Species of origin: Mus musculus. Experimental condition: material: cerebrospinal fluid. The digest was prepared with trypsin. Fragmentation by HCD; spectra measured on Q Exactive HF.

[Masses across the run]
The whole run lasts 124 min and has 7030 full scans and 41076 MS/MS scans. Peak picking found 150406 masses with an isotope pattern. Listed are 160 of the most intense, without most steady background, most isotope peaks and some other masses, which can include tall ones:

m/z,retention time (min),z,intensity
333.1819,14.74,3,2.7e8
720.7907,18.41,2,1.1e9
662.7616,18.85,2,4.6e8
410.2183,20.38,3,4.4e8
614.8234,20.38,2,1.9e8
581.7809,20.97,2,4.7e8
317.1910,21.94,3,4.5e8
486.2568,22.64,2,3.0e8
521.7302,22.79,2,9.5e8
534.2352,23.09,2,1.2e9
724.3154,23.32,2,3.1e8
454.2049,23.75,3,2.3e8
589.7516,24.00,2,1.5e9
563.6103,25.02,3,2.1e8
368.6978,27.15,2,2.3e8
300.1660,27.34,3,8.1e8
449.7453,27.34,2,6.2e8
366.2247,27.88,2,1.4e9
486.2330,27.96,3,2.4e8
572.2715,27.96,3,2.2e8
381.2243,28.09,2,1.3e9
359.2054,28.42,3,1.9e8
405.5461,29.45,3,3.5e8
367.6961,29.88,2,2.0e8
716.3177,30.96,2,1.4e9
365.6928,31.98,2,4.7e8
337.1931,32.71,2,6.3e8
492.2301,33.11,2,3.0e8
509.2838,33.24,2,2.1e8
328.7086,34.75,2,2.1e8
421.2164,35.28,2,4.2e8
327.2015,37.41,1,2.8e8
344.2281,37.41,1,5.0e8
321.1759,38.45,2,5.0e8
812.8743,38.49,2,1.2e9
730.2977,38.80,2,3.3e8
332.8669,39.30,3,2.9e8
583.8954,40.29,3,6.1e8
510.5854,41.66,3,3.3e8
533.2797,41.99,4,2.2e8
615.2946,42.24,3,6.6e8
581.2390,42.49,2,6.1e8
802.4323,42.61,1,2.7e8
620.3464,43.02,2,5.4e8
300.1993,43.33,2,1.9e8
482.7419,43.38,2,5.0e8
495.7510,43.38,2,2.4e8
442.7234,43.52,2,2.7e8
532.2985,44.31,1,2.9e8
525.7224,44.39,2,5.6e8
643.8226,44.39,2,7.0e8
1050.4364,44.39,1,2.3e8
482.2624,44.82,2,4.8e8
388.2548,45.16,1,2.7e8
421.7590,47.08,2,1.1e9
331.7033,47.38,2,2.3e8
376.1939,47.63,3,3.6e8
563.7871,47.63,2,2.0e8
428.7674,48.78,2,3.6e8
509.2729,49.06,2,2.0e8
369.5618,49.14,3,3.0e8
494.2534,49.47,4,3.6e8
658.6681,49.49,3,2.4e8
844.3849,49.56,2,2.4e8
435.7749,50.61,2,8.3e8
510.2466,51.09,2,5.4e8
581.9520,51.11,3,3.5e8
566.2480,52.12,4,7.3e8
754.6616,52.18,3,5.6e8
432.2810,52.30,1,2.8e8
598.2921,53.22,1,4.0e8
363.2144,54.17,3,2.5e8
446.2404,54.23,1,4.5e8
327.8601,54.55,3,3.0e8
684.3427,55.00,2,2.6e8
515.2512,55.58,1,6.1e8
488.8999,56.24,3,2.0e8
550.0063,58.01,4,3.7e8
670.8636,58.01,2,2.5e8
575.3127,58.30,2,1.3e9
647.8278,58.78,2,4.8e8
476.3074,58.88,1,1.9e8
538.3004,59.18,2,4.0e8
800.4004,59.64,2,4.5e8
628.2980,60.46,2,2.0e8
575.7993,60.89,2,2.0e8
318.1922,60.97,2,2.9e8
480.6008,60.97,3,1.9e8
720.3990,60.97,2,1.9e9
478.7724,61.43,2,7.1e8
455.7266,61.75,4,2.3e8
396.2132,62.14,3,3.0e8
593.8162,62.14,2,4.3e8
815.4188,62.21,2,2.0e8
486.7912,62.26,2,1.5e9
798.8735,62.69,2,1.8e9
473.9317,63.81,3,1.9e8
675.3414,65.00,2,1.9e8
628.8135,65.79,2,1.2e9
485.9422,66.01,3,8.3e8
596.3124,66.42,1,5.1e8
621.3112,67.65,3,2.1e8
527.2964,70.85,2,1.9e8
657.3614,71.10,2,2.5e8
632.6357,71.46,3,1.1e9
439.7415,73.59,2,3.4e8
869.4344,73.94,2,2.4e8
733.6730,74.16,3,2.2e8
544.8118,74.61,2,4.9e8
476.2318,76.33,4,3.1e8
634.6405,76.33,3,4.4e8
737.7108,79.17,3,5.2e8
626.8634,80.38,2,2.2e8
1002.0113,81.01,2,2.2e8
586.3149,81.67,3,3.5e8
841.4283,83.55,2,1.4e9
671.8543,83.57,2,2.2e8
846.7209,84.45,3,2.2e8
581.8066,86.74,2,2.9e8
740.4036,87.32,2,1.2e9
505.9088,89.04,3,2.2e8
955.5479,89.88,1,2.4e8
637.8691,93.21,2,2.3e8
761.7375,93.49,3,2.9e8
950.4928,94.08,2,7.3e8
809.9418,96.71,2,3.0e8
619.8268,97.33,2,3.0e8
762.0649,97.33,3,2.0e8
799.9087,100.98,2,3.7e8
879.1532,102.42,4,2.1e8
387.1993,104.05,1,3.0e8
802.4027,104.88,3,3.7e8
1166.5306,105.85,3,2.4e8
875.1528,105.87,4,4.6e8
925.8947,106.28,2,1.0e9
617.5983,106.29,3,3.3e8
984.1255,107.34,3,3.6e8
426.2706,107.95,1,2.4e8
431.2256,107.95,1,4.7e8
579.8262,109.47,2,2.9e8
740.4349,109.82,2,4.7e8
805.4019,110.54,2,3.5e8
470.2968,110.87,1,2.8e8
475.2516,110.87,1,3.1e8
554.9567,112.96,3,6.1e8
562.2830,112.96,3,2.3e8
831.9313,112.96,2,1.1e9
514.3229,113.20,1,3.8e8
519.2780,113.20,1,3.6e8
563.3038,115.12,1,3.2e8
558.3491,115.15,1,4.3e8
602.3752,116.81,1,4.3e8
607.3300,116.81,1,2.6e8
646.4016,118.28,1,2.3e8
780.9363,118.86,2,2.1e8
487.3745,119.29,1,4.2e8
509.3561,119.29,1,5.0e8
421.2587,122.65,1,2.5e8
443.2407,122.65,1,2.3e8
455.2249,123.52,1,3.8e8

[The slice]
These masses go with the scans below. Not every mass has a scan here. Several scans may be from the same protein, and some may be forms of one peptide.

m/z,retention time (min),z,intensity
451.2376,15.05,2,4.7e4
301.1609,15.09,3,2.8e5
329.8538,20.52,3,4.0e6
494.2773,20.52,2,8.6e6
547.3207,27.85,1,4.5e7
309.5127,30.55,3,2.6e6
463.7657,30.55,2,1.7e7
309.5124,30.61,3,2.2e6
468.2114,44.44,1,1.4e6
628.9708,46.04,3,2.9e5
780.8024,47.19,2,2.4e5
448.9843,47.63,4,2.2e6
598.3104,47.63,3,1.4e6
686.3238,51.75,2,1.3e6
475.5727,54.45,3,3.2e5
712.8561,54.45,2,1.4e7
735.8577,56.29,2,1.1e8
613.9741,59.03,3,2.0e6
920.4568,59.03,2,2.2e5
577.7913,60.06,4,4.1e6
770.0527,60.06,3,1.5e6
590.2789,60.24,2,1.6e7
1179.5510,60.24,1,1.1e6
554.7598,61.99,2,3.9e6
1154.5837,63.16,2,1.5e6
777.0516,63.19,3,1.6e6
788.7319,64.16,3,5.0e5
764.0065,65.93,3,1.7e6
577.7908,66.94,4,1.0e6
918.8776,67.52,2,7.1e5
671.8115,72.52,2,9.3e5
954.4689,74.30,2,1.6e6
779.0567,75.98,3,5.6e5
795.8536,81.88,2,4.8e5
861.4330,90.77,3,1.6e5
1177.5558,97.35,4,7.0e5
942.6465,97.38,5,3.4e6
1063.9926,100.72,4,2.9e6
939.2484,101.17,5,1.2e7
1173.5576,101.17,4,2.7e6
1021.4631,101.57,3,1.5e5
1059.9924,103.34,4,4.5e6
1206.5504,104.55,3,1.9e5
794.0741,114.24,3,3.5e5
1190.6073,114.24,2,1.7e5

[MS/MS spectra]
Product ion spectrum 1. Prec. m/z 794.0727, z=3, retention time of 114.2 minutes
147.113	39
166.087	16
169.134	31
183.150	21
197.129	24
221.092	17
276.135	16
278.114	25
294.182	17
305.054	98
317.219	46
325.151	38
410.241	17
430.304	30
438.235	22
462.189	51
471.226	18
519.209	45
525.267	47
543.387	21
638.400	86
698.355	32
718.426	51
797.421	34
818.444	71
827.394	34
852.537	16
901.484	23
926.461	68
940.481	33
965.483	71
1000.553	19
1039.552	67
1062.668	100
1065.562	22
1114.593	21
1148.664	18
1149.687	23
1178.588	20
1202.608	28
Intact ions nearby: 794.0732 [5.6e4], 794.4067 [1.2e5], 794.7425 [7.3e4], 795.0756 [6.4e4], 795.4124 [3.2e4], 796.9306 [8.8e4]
Proposed sequence: VPPFENIELYNVM[Oxidation]C[Carbamidomethyl]DLLGLK
Match confidence: 0.99
Fragment matches: y8 at 965.483, y7 at 818.444, b8 at 926.461, b9 at 1039.552, y3 at 317.219, y1 at 147.113, b7 at 797.421, int PPFENI at 698.355, a2 at 169.134, y4 at 430.304, b10 at 1202.608, b2 at 197.129, y8-CH4SO at 901.484, y10-CH4SO at 1114.593, y5 at 543.387, y10 at 1178.588, y9-CH4SO at 1000.553, int PPFE at 471.226, b3 at 294.182

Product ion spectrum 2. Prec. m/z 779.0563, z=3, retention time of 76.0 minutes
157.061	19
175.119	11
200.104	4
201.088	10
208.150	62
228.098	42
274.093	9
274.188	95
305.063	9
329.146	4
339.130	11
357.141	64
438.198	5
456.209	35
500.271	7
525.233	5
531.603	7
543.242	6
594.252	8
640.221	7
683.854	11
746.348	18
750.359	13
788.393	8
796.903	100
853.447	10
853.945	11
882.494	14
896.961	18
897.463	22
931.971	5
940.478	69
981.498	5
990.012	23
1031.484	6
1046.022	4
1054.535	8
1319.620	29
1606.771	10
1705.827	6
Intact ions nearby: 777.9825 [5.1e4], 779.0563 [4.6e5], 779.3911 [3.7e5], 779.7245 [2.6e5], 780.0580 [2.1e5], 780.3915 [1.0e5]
Proposed sequence: [Formyl]-QAEVSSIPEHLTNC[Carbamidomethyl]VRPDVR
Match confidence: 0.90
Fragment matches: y13^2 at 796.903, y2 at 274.188, y16^2 at 940.478, b3 at 357.141, b2 at 228.098, b4 at 456.209, y17^2 at 990.012, y15^2 isotope at 897.463, b1 at 157.061, y15^2 at 896.961, y11^2 at 683.854, y1 at 175.119, b3-H2O at 339.130, y14^2 isotope at 853.945, int AE at 201.088, y14^2 at 853.447, y13-NH3^2 at 788.393, y18^2 at 1054.535, b5 at 543.242, b18^2 at 1031.484, y16-NH3^2 at 931.971, y17-NH3^2 at 981.498, b5-H2O at 525.233, b4-H2O at 438.198, a2 at 200.104, y18-NH3^2 at 1046.022, a3 at 329.146

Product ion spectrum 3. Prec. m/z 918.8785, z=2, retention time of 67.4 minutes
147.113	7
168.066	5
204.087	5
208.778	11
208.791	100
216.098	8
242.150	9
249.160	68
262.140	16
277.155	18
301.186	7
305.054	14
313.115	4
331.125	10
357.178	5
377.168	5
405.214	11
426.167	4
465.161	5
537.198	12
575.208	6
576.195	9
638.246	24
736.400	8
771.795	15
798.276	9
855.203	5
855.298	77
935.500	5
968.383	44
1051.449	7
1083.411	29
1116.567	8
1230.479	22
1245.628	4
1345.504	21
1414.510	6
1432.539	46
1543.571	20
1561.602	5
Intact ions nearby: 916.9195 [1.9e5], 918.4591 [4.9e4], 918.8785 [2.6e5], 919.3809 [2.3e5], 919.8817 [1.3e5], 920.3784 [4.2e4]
Proposed sequence: YLQSDFDLGC[Carbamidomethyl]TC[Carbamidomethyl]DDK
Match confidence: 0.99
Fragment matches: y7 at 855.298, a2 at 249.160, y12 at 1432.539, y8 at 968.383, y9 at 1083.411, y5 at 638.246, y10 at 1230.479, y11 at 1345.504, y13-NH3 at 1543.571, b2 at 277.155, y2 at 262.140, y13-H2O^2 at 771.795, y4 at 537.198, b3 at 405.214, int QSD at 331.125, int LQ at 242.150, y6 at 798.276, int QS at 216.098, y1 at 147.113, y3 at 377.168, int SDFD at 465.161, int QSD-H2O at 313.115

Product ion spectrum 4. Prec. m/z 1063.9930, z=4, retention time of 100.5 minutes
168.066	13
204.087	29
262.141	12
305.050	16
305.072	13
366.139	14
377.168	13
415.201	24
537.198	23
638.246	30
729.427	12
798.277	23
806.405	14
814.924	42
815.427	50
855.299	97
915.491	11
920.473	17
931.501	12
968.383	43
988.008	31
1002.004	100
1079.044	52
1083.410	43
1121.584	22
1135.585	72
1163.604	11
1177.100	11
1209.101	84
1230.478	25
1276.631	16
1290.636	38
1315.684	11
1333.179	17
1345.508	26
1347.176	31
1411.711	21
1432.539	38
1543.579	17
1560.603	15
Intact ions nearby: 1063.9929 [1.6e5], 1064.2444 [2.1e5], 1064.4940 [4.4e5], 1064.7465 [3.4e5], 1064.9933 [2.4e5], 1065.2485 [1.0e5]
Relative to scan 3, this peptide measures about 2416.20 Da heavier. Shared peaks include that scan's y5, y6, y7, y8, y9, y10, y11 and y12.
Proposed sequence: TNTFRPTLPEEVSRPNYPGIM[Oxidation]YLQSDFDLGC[Carbamidomethyl]TC[Carbamidomethyl]DDK
Match confidence: 0.99
Fragment matches: b17^2 at 1002.004, y7 at 855.299, b21^2 at 1209.101, b20^2 at 1135.585, b19^2 at 1079.044, b14^2 isotope at 815.427, y9 at 1083.410, y8 at 968.383, b14^2 at 814.924, y12 at 1432.539, b22^2 at 1290.636, b23^2 at 1347.176, y5 at 638.246, y11 at 1345.508, y10 at 1230.478, int PGIM[Oxidation] at 415.201, y6 at 798.277, y4 at 537.198, b16^2 at 920.473, y13-NH3 at 1543.579, y13 at 1560.603, b21^3 at 806.405, y3 at 377.168, y2 at 262.141, b8 at 931.501

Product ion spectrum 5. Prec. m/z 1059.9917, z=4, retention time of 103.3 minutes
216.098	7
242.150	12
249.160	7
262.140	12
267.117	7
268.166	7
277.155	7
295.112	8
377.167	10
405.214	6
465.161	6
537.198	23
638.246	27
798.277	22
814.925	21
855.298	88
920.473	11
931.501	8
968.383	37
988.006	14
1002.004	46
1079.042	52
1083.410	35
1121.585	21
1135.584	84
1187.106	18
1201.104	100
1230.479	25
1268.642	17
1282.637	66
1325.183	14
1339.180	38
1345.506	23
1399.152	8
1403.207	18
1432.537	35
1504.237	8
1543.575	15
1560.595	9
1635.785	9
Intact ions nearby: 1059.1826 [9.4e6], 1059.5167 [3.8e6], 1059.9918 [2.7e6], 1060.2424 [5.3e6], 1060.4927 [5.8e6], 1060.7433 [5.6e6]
Compared with scan 4, this peptide measures about 16.01 Da lighter. Recurring here: scan 4's y6, y7, y8, y9, y10, y11, y12 and y13. Shifted by that mass, divided by the ion's charge: scan 4's b21^2 to 1201.104, b22^2 to 1282.637, b23^2 to 1339.180.
Proposed sequence: TNTFRPTLPEEVSRPNYPGIMYLQSDFDLGC[Carbamidomethyl]TC[Carbamidomethyl]DDK
Match confidence: 0.99
Fragment matches: b21^2 at 1201.104, y7 at 855.298, b20^2 at 1135.584, b22^2 at 1282.637, b19^2 at 1079.042, b17^2 at 1002.004, b23^2 at 1339.180, y8 at 968.383, y9 at 1083.410, y12 at 1432.537, y5 at 638.246, y10 at 1230.479, y11 at 1345.506, y4 at 537.198, y6 at 798.277, b14^2 at 814.925, b24^2 at 1403.207, y13-NH3 at 1543.575, y2 at 262.140, int LQ at 242.150, b16^2 at 920.473, y3 at 377.167, y13 at 1560.595, int MY at 295.112, b26^2 at 1504.237, b8 at 931.501, b2 at 216.098, int YL-CO at 249.160, int YL at 277.155, int PGI at 268.166, int MY-CO at 267.117, int SDFD at 465.161, int YLQ at 405.214

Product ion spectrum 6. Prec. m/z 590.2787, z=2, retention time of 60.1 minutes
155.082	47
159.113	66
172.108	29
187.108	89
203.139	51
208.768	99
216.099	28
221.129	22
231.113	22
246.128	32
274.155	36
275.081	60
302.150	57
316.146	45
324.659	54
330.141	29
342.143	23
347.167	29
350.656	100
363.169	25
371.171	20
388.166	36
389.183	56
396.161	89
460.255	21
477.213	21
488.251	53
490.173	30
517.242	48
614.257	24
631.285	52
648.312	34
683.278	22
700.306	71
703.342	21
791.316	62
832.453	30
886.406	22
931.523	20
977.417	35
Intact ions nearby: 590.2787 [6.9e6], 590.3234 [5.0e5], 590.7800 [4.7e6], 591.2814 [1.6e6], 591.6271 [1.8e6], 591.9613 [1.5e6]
Proposed sequence: VSPGFSQNC[Carbamidomethyl]LA
Match confidence: 0.99
Fragment matches: b2 at 187.108, a2 at 159.113, int PGF at 302.150, int SPGF at 389.183, b5 at 488.251, int PGFSQN at 631.285, y2 at 203.139, int PGFSQ at 517.242, int NC[Carbamidomethyl]L at 388.166, b9 at 977.417, int SQNC[Carbamidomethyl] at 490.173, int SQN at 330.141, y3 at 363.169, y4 at 477.213, b7 at 703.342, a5 at 460.255

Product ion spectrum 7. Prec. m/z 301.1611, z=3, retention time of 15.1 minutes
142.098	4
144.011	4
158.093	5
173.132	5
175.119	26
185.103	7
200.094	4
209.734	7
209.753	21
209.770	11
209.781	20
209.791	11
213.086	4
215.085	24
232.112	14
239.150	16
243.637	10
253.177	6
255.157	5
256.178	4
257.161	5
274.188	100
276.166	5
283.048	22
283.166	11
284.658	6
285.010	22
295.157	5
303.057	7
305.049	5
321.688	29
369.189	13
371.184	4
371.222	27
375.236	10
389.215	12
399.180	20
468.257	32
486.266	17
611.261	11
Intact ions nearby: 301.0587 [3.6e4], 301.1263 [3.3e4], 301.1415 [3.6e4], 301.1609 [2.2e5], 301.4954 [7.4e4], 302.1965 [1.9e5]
Proposed sequence: C[Carbamidomethyl]VRPDVR
Match confidence: 0.99
Fragment matches: y2 at 274.188, y4-H2O at 468.257, y5^2 at 321.688, y6^2 at 371.222, y1 at 175.119, b3-NH3 at 399.180, y4 at 486.266, a2 at 232.112, int RPD at 369.189, y3 at 389.215, b5-NH3 at 611.261, y4^2 at 243.637, precursor-H2O^3 at 295.157, y2-NH3 at 257.161, y1-NH3 at 158.093, y2-H2O at 256.178, b3-NH3^2 at 200.094, int PD at 213.086

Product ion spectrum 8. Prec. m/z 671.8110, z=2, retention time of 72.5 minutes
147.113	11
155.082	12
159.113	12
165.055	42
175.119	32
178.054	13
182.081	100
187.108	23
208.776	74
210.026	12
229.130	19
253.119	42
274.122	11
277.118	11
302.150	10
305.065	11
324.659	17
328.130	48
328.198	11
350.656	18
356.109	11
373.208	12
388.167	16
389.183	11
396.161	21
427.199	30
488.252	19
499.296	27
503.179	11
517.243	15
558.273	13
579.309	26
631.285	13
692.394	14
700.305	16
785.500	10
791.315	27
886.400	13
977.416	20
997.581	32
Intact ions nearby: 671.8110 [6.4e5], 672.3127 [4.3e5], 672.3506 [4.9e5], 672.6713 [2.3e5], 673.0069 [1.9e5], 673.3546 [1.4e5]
Relative to scan 6, the neutral mass is about 163.06 Da heavier. The peaks in common include that scan's b2, b5 and b9.
Proposed sequence: VSPGFSQNC[Carbamidomethyl]LAY
Match confidence: 0.90
Fragment matches: y1 at 182.081, y2 at 253.119, b2 at 187.108, b9 at 977.416, b5 at 488.252, int NC[Carbamidomethyl]L at 388.167, int PGFSQ at 517.243, int PGFSQN at 631.285, a2 at 159.113, int SPGF at 389.183, int PGF at 302.150

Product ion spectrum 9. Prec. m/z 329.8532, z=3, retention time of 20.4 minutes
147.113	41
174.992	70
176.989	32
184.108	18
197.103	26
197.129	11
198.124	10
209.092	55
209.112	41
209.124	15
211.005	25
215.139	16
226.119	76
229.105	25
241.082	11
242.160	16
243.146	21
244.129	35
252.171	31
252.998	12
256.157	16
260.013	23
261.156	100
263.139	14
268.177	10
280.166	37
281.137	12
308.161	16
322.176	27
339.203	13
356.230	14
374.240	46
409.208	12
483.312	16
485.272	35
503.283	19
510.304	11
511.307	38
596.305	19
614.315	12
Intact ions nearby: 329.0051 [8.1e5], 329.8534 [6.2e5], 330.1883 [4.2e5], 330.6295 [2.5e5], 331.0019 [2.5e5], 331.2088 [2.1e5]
Proposed sequence: NKLEELNK
Match confidence: 0.99
Fragment matches: y2 at 261.156, b2-NH3 at 226.119, y3 at 374.240, y1 at 147.113, y2-NH3 at 244.129, b4 at 485.272, b2 at 243.146, y4 at 503.283, b5-H2O at 596.305, b3 at 356.230, b3-NH3 at 339.203, b5 at 614.315

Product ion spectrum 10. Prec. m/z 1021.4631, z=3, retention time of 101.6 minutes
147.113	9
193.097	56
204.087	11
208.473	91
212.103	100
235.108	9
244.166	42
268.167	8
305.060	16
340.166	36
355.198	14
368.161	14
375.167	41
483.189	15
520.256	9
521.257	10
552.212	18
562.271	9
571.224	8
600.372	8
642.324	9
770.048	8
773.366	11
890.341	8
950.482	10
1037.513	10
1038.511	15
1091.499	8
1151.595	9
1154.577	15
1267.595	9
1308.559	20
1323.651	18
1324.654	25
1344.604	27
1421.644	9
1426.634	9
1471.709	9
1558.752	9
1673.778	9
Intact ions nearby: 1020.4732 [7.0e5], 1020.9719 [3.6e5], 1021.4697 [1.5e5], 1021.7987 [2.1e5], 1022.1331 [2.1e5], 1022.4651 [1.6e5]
Proposed sequence: PNYPGIMYLQSDFDLGC[Carbamidomethyl]TC[Carbamidomethyl]DDKVEPK
Match confidence: 0.90
Fragment matches: b2 at 212.103, y2 at 244.166, b3 at 375.167, y23^2 at 1344.604, y11 at 1308.559, y3-H2O at 355.198, b7 at 773.366, b6 at 642.324, y1 at 147.113, int PGIMY at 562.271, y12 at 1421.644, y9 at 1091.499, y5 at 600.372, int PGI at 268.167

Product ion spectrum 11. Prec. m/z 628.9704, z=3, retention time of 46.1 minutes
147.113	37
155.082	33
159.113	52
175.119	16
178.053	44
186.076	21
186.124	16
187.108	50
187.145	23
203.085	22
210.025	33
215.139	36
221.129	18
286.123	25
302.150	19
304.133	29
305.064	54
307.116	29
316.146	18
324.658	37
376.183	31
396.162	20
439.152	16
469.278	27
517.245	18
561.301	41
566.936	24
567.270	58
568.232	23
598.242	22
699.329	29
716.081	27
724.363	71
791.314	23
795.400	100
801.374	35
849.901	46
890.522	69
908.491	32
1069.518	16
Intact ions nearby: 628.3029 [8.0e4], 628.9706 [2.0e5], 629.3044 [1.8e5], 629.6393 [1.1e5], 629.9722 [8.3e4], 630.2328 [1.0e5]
Compared with scan 8, the neutral mass is about 542.28 Da heavier. The peaks in common include that scan's b2. Moved by the same mass: scan 8's y1 to 724.363 (y5 here), y2 to 795.400 (y6 here).
Proposed sequence: VSPGFSQNC[Carbamidomethyl]LAYK[Carbamidomethyl]NDK
Match confidence: 0.90
Fragment matches: y6 at 795.400, y5 at 724.363, a2 at 159.113, b2 at 187.108, y14^2 at 849.901, y4 at 561.301, y1 at 147.113, y13^2 at 801.374, y7 at 908.491, y3 at 376.183, y11^2 at 699.329, y14^3 at 566.936, int PGF at 302.150, int PGFSQ at 517.245

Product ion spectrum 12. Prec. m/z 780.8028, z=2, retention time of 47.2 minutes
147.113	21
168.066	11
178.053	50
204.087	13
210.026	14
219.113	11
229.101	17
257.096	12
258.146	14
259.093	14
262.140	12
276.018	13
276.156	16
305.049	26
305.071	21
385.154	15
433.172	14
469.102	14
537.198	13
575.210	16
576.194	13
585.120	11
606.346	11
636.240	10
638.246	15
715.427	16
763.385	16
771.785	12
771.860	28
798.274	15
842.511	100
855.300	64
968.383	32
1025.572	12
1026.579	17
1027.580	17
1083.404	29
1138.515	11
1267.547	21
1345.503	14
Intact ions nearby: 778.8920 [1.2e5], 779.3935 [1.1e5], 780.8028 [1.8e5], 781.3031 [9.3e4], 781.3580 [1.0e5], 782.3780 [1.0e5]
Against scan 3, the neutral mass is about 276.15 Da lighter. Shared peaks include that scan's y2, y4, y5, y6, y7, y8, y9 and y11.
Proposed sequence: QSDFDLGC[Carbamidomethyl]TC[Carbamidomethyl]DDK
Match confidence: 0.99
Fragment matches: y7 at 855.300, y8 at 968.383, y9 at 1083.404, y1 at 147.113, b5-H2O at 575.210, y5 at 638.246, y6 at 798.274, y11 at 1345.503, b5-NH3 at 576.194, y4 at 537.198, y2 at 262.140

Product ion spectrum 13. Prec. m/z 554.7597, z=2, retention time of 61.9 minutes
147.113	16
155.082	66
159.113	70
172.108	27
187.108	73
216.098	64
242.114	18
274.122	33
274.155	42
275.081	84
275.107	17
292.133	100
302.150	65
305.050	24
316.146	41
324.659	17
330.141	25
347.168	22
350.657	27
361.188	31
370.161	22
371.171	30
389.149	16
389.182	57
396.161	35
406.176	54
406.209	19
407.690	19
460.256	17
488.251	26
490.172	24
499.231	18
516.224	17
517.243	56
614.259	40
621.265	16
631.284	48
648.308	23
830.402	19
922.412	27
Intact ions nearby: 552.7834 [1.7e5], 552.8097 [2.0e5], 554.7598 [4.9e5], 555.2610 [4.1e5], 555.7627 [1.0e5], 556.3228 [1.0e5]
Compared with scan 6, the neutral mass is about 71.04 Da lighter. The peaks in common include that scan's b2 and b5. Shifted by that mass: that scan's y3 to 292.133 (y2 here), y4 to 406.176 (y3 here).
Proposed sequence: VSPGFSQNC[Carbamidomethyl]L
Match confidence: 0.75
Fragment matches: y2 at 292.133, b2 at 187.108, a2 at 159.113, int PGF at 302.150, int SPGF at 389.182, int PGFSQ at 517.243, y3 at 406.176, int PGFSQN at 631.284, y2-H2O at 274.122, y8 at 922.412, b5 at 488.251, int SQN at 330.141, int SQNC[Carbamidomethyl] at 490.172, int SPG at 242.114, a5 at 460.256, y4-H2O at 516.224, y5 at 621.265, y3-NH3 at 389.149

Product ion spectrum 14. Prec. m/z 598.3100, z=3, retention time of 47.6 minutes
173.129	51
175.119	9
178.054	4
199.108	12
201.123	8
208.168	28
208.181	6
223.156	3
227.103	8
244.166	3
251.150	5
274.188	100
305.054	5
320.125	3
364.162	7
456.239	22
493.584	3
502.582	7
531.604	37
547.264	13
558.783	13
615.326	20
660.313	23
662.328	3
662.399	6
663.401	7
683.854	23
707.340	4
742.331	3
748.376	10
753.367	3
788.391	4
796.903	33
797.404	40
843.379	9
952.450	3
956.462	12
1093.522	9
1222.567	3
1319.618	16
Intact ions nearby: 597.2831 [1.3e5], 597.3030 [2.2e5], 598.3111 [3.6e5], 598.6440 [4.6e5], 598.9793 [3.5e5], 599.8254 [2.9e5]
Compared with scan 2, the neutral mass is about 542.24 Da lighter. Recurring here: that scan's y1, y2, y11^2 and y13^2.
Proposed sequence: SIPEHLTNC[Carbamidomethyl]VRPDVR
Match confidence: 0.99
Fragment matches: y2 at 274.188, a2 at 173.129, y13^2 isotope at 797.404, y13^3 at 531.604, y13^2 at 796.903, y11^2 at 683.854, y10^2 at 615.326, y9^2 at 558.783, int PE-CO at 199.108, y12^2 at 748.376, y1 at 175.119, int PE at 227.103, b2 at 201.123, int PEH at 364.162, int HL at 251.150, y13-NH3^2 at 788.391, int HL-CO at 223.156

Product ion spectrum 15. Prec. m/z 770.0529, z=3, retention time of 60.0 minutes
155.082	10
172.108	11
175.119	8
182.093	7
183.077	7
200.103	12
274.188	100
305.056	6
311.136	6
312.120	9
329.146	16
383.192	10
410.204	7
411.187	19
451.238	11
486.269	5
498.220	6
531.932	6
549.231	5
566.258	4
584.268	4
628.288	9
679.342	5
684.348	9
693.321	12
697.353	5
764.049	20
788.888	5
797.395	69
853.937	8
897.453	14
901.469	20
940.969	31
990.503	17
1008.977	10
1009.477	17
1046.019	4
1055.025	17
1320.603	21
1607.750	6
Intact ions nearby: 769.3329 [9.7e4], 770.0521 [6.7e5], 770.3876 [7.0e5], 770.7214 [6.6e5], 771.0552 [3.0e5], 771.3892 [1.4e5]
Compared with scan 7, the neutral mass is about 1406.68 Da heavier. Shared peaks include scan 7's y1, y2 and y4.
Proposed sequence: QAEVSSIPEHLTN[Deamidated]C[Carbamidomethyl]VRPDVR
Match confidence: 0.98
Fragment matches: y2 at 274.188, y13^2 at 797.395, y16^2 at 940.969, y7 at 901.469, precursor-H2O^3 at 764.049, b4-NH3 at 411.187, y18^2 at 1055.025, y17^2 at 990.503, b18-NH3^2 at 1009.477, b3 at 329.146, y15^2 at 897.453, int PEHLTN[Deamidated] at 693.321, b2 at 200.103, y7^2 at 451.238, a2 at 172.108, b18-H2O^2 at 1008.977, b3-NH3 at 312.120, y11^2 at 684.348, y14^2 at 853.937, y1 at 175.119, b4-H2O at 410.204, b2-H2O at 182.093, b2-NH3 at 183.077, b5-NH3 at 498.220, b3-H2O at 311.136, y13-NH3^2 at 788.888, b7-H2O at 697.353, y4 at 486.269, y18-H2O^2 at 1046.019, b6-H2O at 584.268

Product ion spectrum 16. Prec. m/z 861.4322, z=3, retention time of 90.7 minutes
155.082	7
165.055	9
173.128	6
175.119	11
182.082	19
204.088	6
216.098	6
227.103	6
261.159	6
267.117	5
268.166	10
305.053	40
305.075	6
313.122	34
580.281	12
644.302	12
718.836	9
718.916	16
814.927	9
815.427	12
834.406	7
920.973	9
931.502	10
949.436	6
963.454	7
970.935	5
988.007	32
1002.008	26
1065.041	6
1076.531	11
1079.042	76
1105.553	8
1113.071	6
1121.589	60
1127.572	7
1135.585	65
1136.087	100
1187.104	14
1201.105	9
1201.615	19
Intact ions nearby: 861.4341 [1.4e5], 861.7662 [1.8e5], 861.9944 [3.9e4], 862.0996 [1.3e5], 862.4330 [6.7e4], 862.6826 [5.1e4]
Relative to scan 5, the neutral mass is about 1654.66 Da lighter. Shared peaks include scan 5's b2, b8, b14^2, b17^2, b19^2, b20^2 and b21^2.
Proposed sequence: TNTFRPTLPEEVSRPNYPGIMY
Match confidence: 0.90
Fragment matches: b20^2 isotope at 1136.087, b19^2 at 1079.042, b20^2 at 1135.585, y2 at 313.122, b17^2 at 1002.008, y1 at 182.082, b21^2 isotope at 1201.615, y5 at 580.281, b14^2 isotope at 815.427, int PGI at 268.166, b8 at 931.502, b14^2 at 814.927, b21^2 at 1201.105, b2 at 216.098

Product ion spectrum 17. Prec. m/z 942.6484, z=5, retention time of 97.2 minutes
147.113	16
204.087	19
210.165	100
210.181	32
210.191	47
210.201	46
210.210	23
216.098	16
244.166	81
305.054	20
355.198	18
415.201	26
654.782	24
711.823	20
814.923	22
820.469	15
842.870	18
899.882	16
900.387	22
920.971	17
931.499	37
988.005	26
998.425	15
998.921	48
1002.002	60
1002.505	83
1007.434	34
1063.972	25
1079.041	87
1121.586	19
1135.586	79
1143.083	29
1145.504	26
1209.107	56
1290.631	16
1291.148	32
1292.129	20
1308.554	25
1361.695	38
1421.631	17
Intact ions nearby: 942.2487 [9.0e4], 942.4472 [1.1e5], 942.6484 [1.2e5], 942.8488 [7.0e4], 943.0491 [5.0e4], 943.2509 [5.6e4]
Proposed sequence: TNTFRPTLPEEVSRPNYPGIM[Oxidation]YLQSDFDLGC[Carbamidomethyl]TC[Carbamidomethyl]DDKVEPK as its M+3 isotope
Match confidence: 0.90
Fragment matches: b19^2 at 1079.041, b17^2 isotope at 1002.505, y2 at 244.166, b20^2 at 1135.586, b17^2 at 1002.002, b21^2 at 1209.107, y17-NH3^2 at 998.921, b8 at 931.499, y17^2 at 1007.434, int PGIM[Oxidation] at 415.201, y19^2 at 1145.504, y18^2 at 1063.972, y11 at 1308.554, y11^2 at 654.782, y15^2 isotope at 900.387, b14^2 at 814.923, y3-H2O at 355.198, y12 at 1421.631, y15^2 at 899.882, b2 at 216.098, y1 at 147.113, b22^2 at 1290.631, y17-H2O^2 at 998.425

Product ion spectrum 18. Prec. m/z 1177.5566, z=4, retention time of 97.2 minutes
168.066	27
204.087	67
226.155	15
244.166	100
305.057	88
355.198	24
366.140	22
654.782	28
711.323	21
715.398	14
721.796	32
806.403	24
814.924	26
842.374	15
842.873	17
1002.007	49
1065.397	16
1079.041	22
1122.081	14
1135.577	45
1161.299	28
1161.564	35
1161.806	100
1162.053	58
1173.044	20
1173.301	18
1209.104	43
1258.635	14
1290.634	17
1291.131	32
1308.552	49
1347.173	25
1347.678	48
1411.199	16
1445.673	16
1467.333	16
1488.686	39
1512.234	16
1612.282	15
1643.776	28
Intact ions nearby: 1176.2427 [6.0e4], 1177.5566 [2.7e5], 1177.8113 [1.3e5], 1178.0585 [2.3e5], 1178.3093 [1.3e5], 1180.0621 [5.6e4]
Proposed sequence: TNTFRPTLPEEVSRPNYPGIM[Oxidation]YLQSDFDLGC[Carbamidomethyl]TC[Carbamidomethyl]DDKVEPK as its M+1 isotope
Match confidence: 0.90
Fragment matches: y2 at 244.166, y11 at 1308.552, b17^2 at 1002.007, b23^2 isotope at 1347.678, b20^2 at 1135.577, b21^2 at 1209.104, b22^2 isotope at 1291.131, y11^2 at 654.782, precursor-CH4SO^4 at 1161.299, b14^2 at 814.924, b23^2 at 1347.173, y3-H2O at 355.198, b21^3 at 806.403, b19^2 at 1079.041, y12^2 at 711.323, precursor-NH3^4 at 1173.044, precursor-NH3^4 isotope at 1173.301, b22^2 at 1290.634, y14^2 isotope at 842.873, b24^2 at 1411.199, b26^2 at 1512.234, y2-H2O at 226.155, y14^2 at 842.374, y6 at 715.398

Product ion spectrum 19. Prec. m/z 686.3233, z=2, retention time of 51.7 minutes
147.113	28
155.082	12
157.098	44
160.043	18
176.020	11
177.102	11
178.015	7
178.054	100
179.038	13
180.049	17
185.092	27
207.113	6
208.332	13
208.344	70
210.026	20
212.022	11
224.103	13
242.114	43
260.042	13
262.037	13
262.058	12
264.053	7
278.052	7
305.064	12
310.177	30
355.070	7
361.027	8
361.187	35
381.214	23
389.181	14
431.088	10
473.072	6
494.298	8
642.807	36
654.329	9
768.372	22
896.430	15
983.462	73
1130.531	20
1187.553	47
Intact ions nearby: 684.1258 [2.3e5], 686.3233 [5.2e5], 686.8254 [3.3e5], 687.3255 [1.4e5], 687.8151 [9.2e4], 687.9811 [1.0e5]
Proposed sequence: SPGFSQNC[Carbamidomethyl]LAYK
Match confidence: 0.99
Fragment matches: y8 at 983.462, y10 at 1187.553, a2 at 157.098, b3 at 242.114, y11^2 at 642.807, a4 at 361.187, y2 at 310.177, y1 at 147.113, b2 at 185.092, y3 at 381.214, y6 at 768.372, y9 at 1130.531, y7 at 896.430, b4 at 389.181, b3-H2O at 224.103, int PG at 155.082, y5 at 654.329, y4 at 494.298

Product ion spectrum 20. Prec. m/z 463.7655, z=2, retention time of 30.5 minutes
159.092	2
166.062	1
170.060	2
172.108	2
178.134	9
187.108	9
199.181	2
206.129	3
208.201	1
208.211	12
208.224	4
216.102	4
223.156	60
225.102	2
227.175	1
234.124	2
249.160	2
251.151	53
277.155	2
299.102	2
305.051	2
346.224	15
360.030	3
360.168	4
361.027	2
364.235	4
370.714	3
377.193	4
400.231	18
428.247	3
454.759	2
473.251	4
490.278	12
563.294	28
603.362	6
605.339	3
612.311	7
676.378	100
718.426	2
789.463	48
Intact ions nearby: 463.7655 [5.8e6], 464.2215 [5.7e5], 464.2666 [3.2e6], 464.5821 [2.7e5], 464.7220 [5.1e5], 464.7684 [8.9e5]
Proposed sequence: HLLYGRPA
Match confidence: 0.99
Fragment matches: y6 at 676.378, a2 at 223.156, b2 at 251.151, y7 at 789.463, y5 at 563.294, y4 at 400.231, b3-H2O at 346.224, int LYGR at 490.278, y2 at 187.108, int YGR at 377.193, b3 at 364.235, b6^2 at 370.714, precursor-H2O^2 at 454.759, int LY at 277.155, int LL-CO at 199.181, int LY-CO at 249.160, int LL at 227.175

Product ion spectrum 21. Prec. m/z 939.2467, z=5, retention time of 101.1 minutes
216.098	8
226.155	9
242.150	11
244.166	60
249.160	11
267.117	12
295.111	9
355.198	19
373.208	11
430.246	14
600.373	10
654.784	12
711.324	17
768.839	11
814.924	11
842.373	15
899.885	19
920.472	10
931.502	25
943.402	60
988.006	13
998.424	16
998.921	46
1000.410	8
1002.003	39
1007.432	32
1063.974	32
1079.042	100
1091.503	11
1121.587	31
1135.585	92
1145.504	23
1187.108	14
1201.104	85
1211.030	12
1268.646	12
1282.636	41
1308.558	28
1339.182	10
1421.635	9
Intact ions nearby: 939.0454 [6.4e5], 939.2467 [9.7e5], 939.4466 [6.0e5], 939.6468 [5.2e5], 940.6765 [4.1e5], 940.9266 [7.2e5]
Proposed sequence: TNTFRPTLPEEVSRPNYPGIMYLQSDFDLGC[Carbamidomethyl]TC[Carbamidomethyl]DDKVEPK as its M+2 isotope
Match confidence: 0.99
Fragment matches: b19^2 at 1079.042, b20^2 at 1135.585, b21^2 at 1201.104, y2 at 244.166, y16^2 at 943.402, y17-NH3^2 at 998.921, b22^2 at 1282.636, b17^2 at 1002.003, y18^2 at 1063.974, y17^2 at 1007.432, y11 at 1308.558, b8 at 931.502, y19^2 at 1145.504, y15^2 at 899.885, y3-H2O at 355.198, y12^2 at 711.324, y17-H2O^2 at 998.424, y14^2 at 842.373, int MY-CO at 267.117, y20^2 at 1211.030, y11^2 at 654.784, y3 at 373.208, b14^2 at 814.924, int LQ at 242.150, y9 at 1091.503, y13^2 at 768.839, y5 at 600.373, b23^2 at 1339.182, b16^2 at 920.472, y2-H2O at 226.155, y12 at 1421.635, int MY at 295.111, b2 at 216.098

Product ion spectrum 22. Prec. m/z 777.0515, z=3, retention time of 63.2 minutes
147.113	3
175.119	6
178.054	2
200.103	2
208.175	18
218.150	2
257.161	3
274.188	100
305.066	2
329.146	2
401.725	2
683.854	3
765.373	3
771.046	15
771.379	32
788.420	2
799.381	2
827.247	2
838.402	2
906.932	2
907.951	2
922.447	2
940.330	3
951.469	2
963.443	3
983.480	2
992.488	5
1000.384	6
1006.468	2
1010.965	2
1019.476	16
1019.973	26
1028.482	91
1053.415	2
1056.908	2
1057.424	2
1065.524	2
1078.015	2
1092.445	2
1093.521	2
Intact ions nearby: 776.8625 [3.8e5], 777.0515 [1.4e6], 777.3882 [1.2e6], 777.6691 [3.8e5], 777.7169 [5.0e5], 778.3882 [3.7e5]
Proposed sequence: QAEVSSIPEHLTNC[Carbamidomethyl]VRPDVR and a sodium ion in place of a proton (+21.982 Da), position not fixed by the fragments
Match confidence: 0.40
Fragment matches: y2 at 274.188, b18^2 at 1028.482, precursor-NH3^3 at 771.379, b18-NH3^2 at 1019.973, b18-H2O^2 at 1019.476, precursor-H2O^3 at 771.046, y1 at 175.119, y17-NH3^2 at 992.488, b9 at 963.443, y11^2 at 683.854, y2-NH3 at 257.161, b3 at 329.146, b2 at 200.103, y16^2 at 951.469, y18^2 at 1065.524, y13-NH3^2 at 799.381, b16^2 at 922.447, b19^2 at 1078.015, y15^2 at 907.951

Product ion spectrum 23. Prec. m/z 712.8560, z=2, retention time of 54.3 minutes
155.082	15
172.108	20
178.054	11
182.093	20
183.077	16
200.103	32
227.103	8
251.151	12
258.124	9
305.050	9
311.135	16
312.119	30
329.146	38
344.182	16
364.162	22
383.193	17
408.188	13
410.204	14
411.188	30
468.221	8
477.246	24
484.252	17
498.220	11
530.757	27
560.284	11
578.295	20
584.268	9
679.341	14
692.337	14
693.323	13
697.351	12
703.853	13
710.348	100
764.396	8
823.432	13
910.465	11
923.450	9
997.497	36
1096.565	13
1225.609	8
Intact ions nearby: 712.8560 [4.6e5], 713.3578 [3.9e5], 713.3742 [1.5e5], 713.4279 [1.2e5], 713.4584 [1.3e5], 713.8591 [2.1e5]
Proposed sequence: QAEVSSIPEHLTN
Match confidence: 0.99
Fragment matches: y6 at 710.348, b3 at 329.146, y9 at 997.497, b2 at 200.103, b3-NH3 at 312.119, b4-NH3 at 411.188, b10-H2O^2 at 530.757, int IPEH at 477.246, int PEH at 364.162, a2 at 172.108, int PEHLT at 578.295, b2-H2O at 182.093, y4 at 484.252, b3-H2O at 311.135, b2-NH3 at 183.077, b4-H2O at 410.204, y6-H2O at 692.337, precursor-H2O^2 at 703.853, y6-NH3 at 693.323, y10 at 1096.565, y7 at 823.432, int HL at 251.151, b7-H2O at 697.351, y8 at 910.465, b5-NH3 at 498.220, b9-H2O at 923.450, b6-H2O at 584.268, y11 at 1225.609, int PE at 227.103

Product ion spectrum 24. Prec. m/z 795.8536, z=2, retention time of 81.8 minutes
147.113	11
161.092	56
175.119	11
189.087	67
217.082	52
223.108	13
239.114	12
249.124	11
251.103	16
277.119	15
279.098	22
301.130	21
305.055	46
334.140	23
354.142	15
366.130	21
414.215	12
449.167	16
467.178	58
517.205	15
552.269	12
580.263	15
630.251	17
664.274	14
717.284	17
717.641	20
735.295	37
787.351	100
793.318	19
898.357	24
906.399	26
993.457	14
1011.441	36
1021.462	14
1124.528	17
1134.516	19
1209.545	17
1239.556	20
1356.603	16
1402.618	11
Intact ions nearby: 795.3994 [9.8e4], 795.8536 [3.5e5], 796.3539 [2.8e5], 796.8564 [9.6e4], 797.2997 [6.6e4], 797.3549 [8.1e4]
Proposed sequence: TSYDILYHTDFES
Match confidence: 0.99
Fragment matches: b2 at 189.087, b4 at 467.178, a2 at 161.092, y2-H2O at 217.082, y6 at 735.295, y8 at 1011.441, y7 at 898.357, b3-H2O at 334.140, int YD at 279.098, int SYD at 366.130, int YH at 301.130, y10 at 1239.556, y6-H2O at 717.284, y9 at 1124.528, b10 at 1209.545, b4-H2O at 449.167, int SY at 251.103, b11 at 1356.603, int YHTD at 517.205, b5 at 580.263, int HTD at 354.142, int FE at 277.119, int SY-CO at 223.108, int HT at 239.114, int LYH at 414.215, a5 at 552.269, int FE-CO at 249.124, y11 at 1402.618

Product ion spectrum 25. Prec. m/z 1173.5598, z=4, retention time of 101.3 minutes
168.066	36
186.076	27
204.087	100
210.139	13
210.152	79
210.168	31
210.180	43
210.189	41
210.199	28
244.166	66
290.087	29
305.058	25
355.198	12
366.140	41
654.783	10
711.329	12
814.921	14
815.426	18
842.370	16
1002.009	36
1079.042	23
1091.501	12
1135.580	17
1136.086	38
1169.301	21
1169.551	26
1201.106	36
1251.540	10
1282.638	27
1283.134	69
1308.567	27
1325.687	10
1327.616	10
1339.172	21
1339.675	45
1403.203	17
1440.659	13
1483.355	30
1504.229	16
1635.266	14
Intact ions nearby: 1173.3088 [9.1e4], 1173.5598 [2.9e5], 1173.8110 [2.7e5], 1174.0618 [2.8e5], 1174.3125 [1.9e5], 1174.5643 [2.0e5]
Proposed sequence: TNTFRPTLPEEVSRPNYPGIMYLQSDFDLGC[Carbamidomethyl]TC[Carbamidomethyl]DDKVEPK as its M+1 isotope
Match confidence: 0.90
Fragment matches: b22^2 isotope at 1283.134, y2 at 244.166, b23^2 isotope at 1339.675, b20^2 isotope at 1136.086, b17^2 at 1002.009, b21^2 at 1201.106, b22^2 at 1282.638, y11 at 1308.567, b19^2 at 1079.042, b23^2 at 1339.172, b14^2 isotope at 815.426, b20^2 at 1135.580, b24^2 at 1403.203, y14^2 at 842.370, b26^2 at 1504.229, b14^2 at 814.921, b28^2 at 1635.266, y12^2 at 711.329, y9 at 1091.501, y3-H2O at 355.198, y11^2 at 654.783, y10 at 1251.540

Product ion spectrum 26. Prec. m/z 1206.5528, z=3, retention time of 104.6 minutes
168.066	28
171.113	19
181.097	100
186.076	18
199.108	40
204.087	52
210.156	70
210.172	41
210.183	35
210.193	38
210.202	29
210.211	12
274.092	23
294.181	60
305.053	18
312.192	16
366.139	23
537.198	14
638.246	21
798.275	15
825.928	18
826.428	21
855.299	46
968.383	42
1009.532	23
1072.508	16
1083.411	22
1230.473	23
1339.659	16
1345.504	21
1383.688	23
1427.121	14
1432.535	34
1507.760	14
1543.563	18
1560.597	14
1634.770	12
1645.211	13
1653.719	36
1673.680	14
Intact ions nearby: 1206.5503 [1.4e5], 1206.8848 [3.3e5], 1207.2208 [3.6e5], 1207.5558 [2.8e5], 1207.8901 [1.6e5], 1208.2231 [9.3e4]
Against scan 5, this peptide measures about 619.30 Da lighter. Shared peaks include scan 5's y6, y7, y8, y9, y10, y11, y12 and y13. Moved by the same mass, divided by the ion's charge: scan 5's b8 to 312.192 (b3 here), b20^2 to 825.928 (b15^2 here).
Proposed sequence: PTLPEEVSRPNYPGIMYLQSDFDLGC[Carbamidomethyl]TC[Carbamidomethyl]DDK
Match confidence: 0.99
Fragment matches: b2-H2O at 181.097, b3-H2O at 294.181, y7 at 855.299, y8 at 968.383, b2 at 199.108, y28^2 at 1653.719, y12 at 1432.535, y10 at 1230.473, b9 at 1009.532, b12 at 1383.688, y9 at 1083.411, y11 at 1345.504, y5 at 638.246, b15^2 isotope at 826.428, a2 at 171.113, b15^2 at 825.928, y13-NH3 at 1543.563, b3 at 312.192, y6 at 798.275, y14 at 1673.680, y4 at 537.198, y13 at 1560.597, y28-NH3^2 at 1645.211

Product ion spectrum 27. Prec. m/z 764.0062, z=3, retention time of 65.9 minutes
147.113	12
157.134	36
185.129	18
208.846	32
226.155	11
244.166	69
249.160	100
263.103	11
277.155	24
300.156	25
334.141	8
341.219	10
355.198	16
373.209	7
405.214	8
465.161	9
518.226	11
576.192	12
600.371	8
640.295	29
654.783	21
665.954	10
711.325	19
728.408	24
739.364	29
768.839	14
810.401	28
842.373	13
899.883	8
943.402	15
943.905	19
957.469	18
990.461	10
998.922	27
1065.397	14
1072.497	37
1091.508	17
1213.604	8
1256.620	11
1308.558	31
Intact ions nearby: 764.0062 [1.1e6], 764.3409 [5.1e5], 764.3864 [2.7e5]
Compared with scan 3, the neutral mass is about 453.25 Da heavier. Shared peaks include that scan's b2, b3 and y1. Shifted by that mass: that scan's y4 to 990.461 (y8 here), y5 to 1091.508 (y9 here), y7 to 1308.558 (y11 here).
Proposed sequence: YLQSDFDLGC[Carbamidomethyl]TC[Carbamidomethyl]DDKVEPK
Match confidence: 0.99
Fragment matches: a2 at 249.160, y2 at 244.166, y11 at 1308.558, y17-NH3^2 at 998.922, b2 at 277.155, y11^2 at 654.783, y12^2 at 711.325, y16^2 isotope at 943.905, y9 at 1091.508, y3-H2O at 355.198, y16^2 at 943.402, y13^2 at 768.839, y14^2 at 842.373, y1 at 147.113, int DF at 263.103, y2-H2O at 226.155, y8 at 990.461, int SDFD at 465.161, y5 at 600.371, y15^2 at 899.883, b3 at 405.214, y3 at 373.209

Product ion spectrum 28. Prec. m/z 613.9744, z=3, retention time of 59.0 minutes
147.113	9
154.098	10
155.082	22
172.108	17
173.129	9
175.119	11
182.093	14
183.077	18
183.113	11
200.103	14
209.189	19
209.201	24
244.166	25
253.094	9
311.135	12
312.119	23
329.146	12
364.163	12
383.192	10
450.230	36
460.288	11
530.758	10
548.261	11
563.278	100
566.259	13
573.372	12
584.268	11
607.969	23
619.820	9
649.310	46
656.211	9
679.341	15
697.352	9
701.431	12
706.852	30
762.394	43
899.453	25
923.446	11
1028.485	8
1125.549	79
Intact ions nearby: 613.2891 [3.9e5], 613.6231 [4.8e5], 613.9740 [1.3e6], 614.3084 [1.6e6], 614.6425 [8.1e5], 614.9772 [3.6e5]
Against scan 23, this peptide measures about 415.20 Da heavier. Shared peaks include scan 23's b2 and b3. Moved by the same mass: that scan's y4 to 899.453 (y7 here), y6 to 1125.549 (y9 here).
Proposed sequence: QAEVSSIPEHLTNC[Carbamidomethyl]VR
Match confidence: 0.99
Fragment matches: y9^2 at 563.278, y9 at 1125.549, y5 at 649.310, y6 at 762.394, y7^2 at 450.230, y12^2 at 706.852, y7 at 899.453, precursor-H2O^3 at 607.969, b3-NH3 at 312.119, b2-NH3 at 183.077, a2 at 172.108, b2-H2O at 182.093, b2 at 200.103, b3 at 329.146, int PEH at 364.163, b3-H2O at 311.135, y4 at 548.261, y1 at 175.119, b9-H2O at 923.446, b6-H2O at 584.268, b10-H2O^2 at 530.758, b7-H2O at 697.352, y10^2 at 619.820

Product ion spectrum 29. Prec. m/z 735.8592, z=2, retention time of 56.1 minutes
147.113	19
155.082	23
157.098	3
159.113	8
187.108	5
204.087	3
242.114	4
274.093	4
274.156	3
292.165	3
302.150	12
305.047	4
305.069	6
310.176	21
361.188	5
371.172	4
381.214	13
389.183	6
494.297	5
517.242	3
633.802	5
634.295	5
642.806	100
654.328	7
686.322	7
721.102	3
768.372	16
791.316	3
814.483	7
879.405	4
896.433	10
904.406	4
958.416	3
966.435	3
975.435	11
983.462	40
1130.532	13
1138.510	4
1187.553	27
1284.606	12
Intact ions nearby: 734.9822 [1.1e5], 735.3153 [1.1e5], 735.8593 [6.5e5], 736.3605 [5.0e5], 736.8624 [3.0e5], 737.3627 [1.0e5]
Against scan 19, this peptide measures about 99.07 Da heavier. Recurring here: scan 19's y4, y5, y6, y7, y8, y9, y10 and y11^2.
Proposed sequence: VSPGFSQNC[Carbamidomethyl]LAYK
Match confidence: 0.99
Fragment matches: y11^2 at 642.806, y8 at 983.462, y10 at 1187.553, int PG at 155.082, y2 at 310.176, y1 at 147.113, y6 at 768.372, y9 at 1130.532, y3 at 381.214, y11 at 1284.606, int PGF at 302.150, y7 at 896.433, a2 at 159.113, y12^2 at 686.322, y5 at 654.328, int SPGF at 389.183, b2 at 187.108, y11-NH3^2 at 634.295, y4 at 494.297, y11-H2O^2 at 633.802, y7-NH3 at 879.405, int SPG at 242.114, int PGFSQ at 517.242, y2-H2O at 292.165, y8-NH3 at 966.435

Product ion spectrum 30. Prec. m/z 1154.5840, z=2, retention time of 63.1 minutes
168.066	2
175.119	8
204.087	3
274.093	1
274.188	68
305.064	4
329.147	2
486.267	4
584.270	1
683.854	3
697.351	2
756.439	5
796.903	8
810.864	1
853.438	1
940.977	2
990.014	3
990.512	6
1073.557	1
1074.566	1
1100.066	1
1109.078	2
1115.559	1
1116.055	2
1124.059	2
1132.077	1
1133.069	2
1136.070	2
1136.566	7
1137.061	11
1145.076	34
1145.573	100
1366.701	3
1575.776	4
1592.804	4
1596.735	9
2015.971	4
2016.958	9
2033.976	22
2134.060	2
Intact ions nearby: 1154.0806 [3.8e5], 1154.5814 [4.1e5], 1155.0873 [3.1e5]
Proposed sequence: QAEVSSIPEHLTNC[Carbamidomethyl]VRPDVR as its M+1 isotope
Match confidence: 0.90
Fragment matches: precursor-NH3^2 at 1145.573, y2 at 274.188, precursor-H2O^2 at 1145.076, b18 at 2033.976, b18-NH3 at 2016.958, y1 at 175.119, y13^2 at 796.903, y17^2 isotope at 990.512, y13 at 1592.804, b18-H2O at 2015.971, y13-NH3 at 1575.776, y4 at 486.267, y11^2 at 683.854, y17^2 at 990.014, y11 at 1366.701, b3 at 329.147, b7-H2O at 697.351, b6-H2O at 584.270, y14^2 at 853.438

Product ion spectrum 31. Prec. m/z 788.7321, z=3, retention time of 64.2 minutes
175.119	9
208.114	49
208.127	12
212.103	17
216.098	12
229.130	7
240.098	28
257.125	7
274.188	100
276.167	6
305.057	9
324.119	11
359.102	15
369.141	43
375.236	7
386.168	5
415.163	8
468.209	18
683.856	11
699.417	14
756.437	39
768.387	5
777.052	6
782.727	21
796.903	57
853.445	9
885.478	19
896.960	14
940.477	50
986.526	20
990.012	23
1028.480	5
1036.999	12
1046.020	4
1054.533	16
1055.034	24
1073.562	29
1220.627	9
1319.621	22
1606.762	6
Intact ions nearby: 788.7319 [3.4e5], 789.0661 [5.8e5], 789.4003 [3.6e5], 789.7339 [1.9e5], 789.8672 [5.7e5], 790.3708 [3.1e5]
Proposed sequence: no reliable match

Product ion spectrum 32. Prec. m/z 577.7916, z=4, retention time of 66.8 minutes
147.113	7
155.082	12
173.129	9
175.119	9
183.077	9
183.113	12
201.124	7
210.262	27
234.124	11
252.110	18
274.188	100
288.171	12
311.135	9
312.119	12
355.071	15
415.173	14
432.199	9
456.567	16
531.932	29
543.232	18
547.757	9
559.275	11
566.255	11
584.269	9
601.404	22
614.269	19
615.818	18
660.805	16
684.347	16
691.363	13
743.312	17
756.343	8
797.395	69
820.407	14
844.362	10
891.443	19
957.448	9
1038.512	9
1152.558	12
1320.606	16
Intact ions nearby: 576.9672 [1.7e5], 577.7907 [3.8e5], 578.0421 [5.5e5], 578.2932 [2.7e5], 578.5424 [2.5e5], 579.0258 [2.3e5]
The same neutral mass as scan 15, at another charge, but 7 min later. Recurring here: that scan's y1, y2, y11^2 and y13^2.
Proposed sequence: QAEVSSIPEHLTN[Deamidated]C[Carbamidomethyl]VRPDVR
Match confidence: 0.80
Fragment matches: y2 at 274.188, y13^2 at 797.395, y13^3 at 531.932, y10^2 at 615.818, y11^2 at 684.347, y11^3 at 456.567, int SI-H2O at 183.113, b3-NH3 at 312.119, y9^2 at 559.275, b2-NH3 at 183.077, b6-H2O at 584.269, b3-H2O at 311.135, y1 at 175.119, int SI-CO at 173.129, int SI at 201.124

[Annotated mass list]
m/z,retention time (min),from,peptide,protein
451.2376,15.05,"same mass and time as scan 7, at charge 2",C[Carbamidomethyl]VRPDVR,Enpp2
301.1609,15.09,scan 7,C[Carbamidomethyl]VRPDVR,Enpp2
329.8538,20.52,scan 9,NKLEELNK,Enpp2
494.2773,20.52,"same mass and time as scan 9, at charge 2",NKLEELNK,Enpp2
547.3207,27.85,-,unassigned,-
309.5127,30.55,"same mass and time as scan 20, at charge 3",HLLYGRPA,Enpp2
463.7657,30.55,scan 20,HLLYGRPA,Enpp2
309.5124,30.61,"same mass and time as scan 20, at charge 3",HLLYGRPA,Enpp2
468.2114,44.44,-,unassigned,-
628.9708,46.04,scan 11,VSPGFSQNC[Carbamidomethyl]LAYK[Carbamidomethyl]NDK,Enpp2
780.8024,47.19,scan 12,QSDFDLGC[Carbamidomethyl]TC[Carbamidomethyl]DDK,Enpp2
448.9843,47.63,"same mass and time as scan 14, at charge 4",SIPEHLTNC[Carbamidomethyl]VRPDVR,Enpp2
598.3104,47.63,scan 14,SIPEHLTNC[Carbamidomethyl]VRPDVR,Enpp2
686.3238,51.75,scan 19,SPGFSQNC[Carbamidomethyl]LAYK,Enpp2
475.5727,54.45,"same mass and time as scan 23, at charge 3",QAEVSSIPEHLTN,Enpp2
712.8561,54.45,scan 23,QAEVSSIPEHLTN,Enpp2
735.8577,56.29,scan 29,VSPGFSQNC[Carbamidomethyl]LAYK,Enpp2
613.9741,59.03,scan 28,QAEVSSIPEHLTNC[Carbamidomethyl]VR,Enpp2
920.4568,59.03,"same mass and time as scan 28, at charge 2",QAEVSSIPEHLTNC[Carbamidomethyl]VR,Enpp2
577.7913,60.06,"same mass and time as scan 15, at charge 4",QAEVSSIPEHLTN[Deamidated]C[Carbamidomethyl]VRPDVR,Enpp2
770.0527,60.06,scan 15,QAEVSSIPEHLTN[Deamidated]C[Carbamidomethyl]VRPDVR,Enpp2
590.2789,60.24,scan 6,VSPGFSQNC[Carbamidomethyl]LA,Enpp2
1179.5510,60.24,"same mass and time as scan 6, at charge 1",VSPGFSQNC[Carbamidomethyl]LA,Enpp2
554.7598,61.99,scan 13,VSPGFSQNC[Carbamidomethyl]L (uncertain),"Enpp2, if the peptide is right"
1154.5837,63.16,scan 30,QAEVSSIPEHLTNC[Carbamidomethyl]VRPDVR as its M+1 isotope,Enpp2
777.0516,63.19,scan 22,"QAEVSSIPEHLTNC[Carbamidomethyl]VRPDVR and a sodium ion in place of a proton (+21.982 Da), position not fixed by the fragments (only a guess)","Enpp2, if the peptide is right"
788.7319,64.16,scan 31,unassigned,-
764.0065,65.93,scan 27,YLQSDFDLGC[Carbamidomethyl]TC[Carbamidomethyl]DDKVEPK,Enpp2
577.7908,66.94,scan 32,QAEVSSIPEHLTN[Deamidated]C[Carbamidomethyl]VRPDVR (uncertain),"Enpp2, if the peptide is right"
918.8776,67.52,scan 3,YLQSDFDLGC[Carbamidomethyl]TC[Carbamidomethyl]DDK,Enpp2
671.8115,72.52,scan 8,VSPGFSQNC[Carbamidomethyl]LAY,Enpp2
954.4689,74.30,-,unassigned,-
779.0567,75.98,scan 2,[Formyl]-QAEVSSIPEHLTNC[Carbamidomethyl]VRPDVR,Enpp2
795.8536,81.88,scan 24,TSYDILYHTDFES,Enpp2
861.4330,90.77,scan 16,TNTFRPTLPEEVSRPNYPGIMY,Enpp2
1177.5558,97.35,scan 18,TNTFRPTLPEEVSRPNYPGIM[Oxidation]YLQSDFDLGC[Carbamidomethyl]TC[Carbamidomethyl]DDKVEPK as its M+1 isotope,Enpp2
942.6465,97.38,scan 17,TNTFRPTLPEEVSRPNYPGIM[Oxidation]YLQSDFDLGC[Carbamidomethyl]TC[Carbamidomethyl]DDKVEPK as its M+3 isotope,Enpp2
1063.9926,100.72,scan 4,TNTFRPTLPEEVSRPNYPGIM[Oxidation]YLQSDFDLGC[Carbamidomethyl]TC[Carbamidomethyl]DDK,Enpp2
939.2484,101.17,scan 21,TNTFRPTLPEEVSRPNYPGIMYLQSDFDLGC[Carbamidomethyl]TC[Carbamidomethyl]DDKVEPK as its M+2 isotope,Enpp2
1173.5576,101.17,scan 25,TNTFRPTLPEEVSRPNYPGIMYLQSDFDLGC[Carbamidomethyl]TC[Carbamidomethyl]DDKVEPK as its M+1 isotope,Enpp2
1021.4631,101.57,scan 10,PNYPGIMYLQSDFDLGC[Carbamidomethyl]TC[Carbamidomethyl]DDKVEPK,Enpp2
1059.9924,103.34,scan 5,TNTFRPTLPEEVSRPNYPGIMYLQSDFDLGC[Carbamidomethyl]TC[Carbamidomethyl]DDK,Enpp2
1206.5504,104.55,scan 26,PTLPEEVSRPNYPGIMYLQSDFDLGC[Carbamidomethyl]TC[Carbamidomethyl]DDK,Enpp2
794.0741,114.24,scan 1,VPPFENIELYNVM[Oxidation]C[Carbamidomethyl]DLLGLK,Enpp2
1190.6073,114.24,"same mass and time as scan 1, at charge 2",VPPFENIELYNVM[Oxidation]C[Carbamidomethyl]DLLGLK,Enpp2

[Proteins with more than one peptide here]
- Scans 1, 2, 3, 4, 5, 6, 7, 8, 9, 10, 11, 12, 14, 15, 16, 17, 18, 19, 20, 21, 23, 24, 25, 26, 27, 28, 29 and 30: 22 peptides of Autotaxin (Enpp2, Q9R1E6). These scans cover residues 500-519, 536-583, 595-602, 607-619 and 638-673 of its 862 residues. Scans 13, 22 and 32 may belong here too.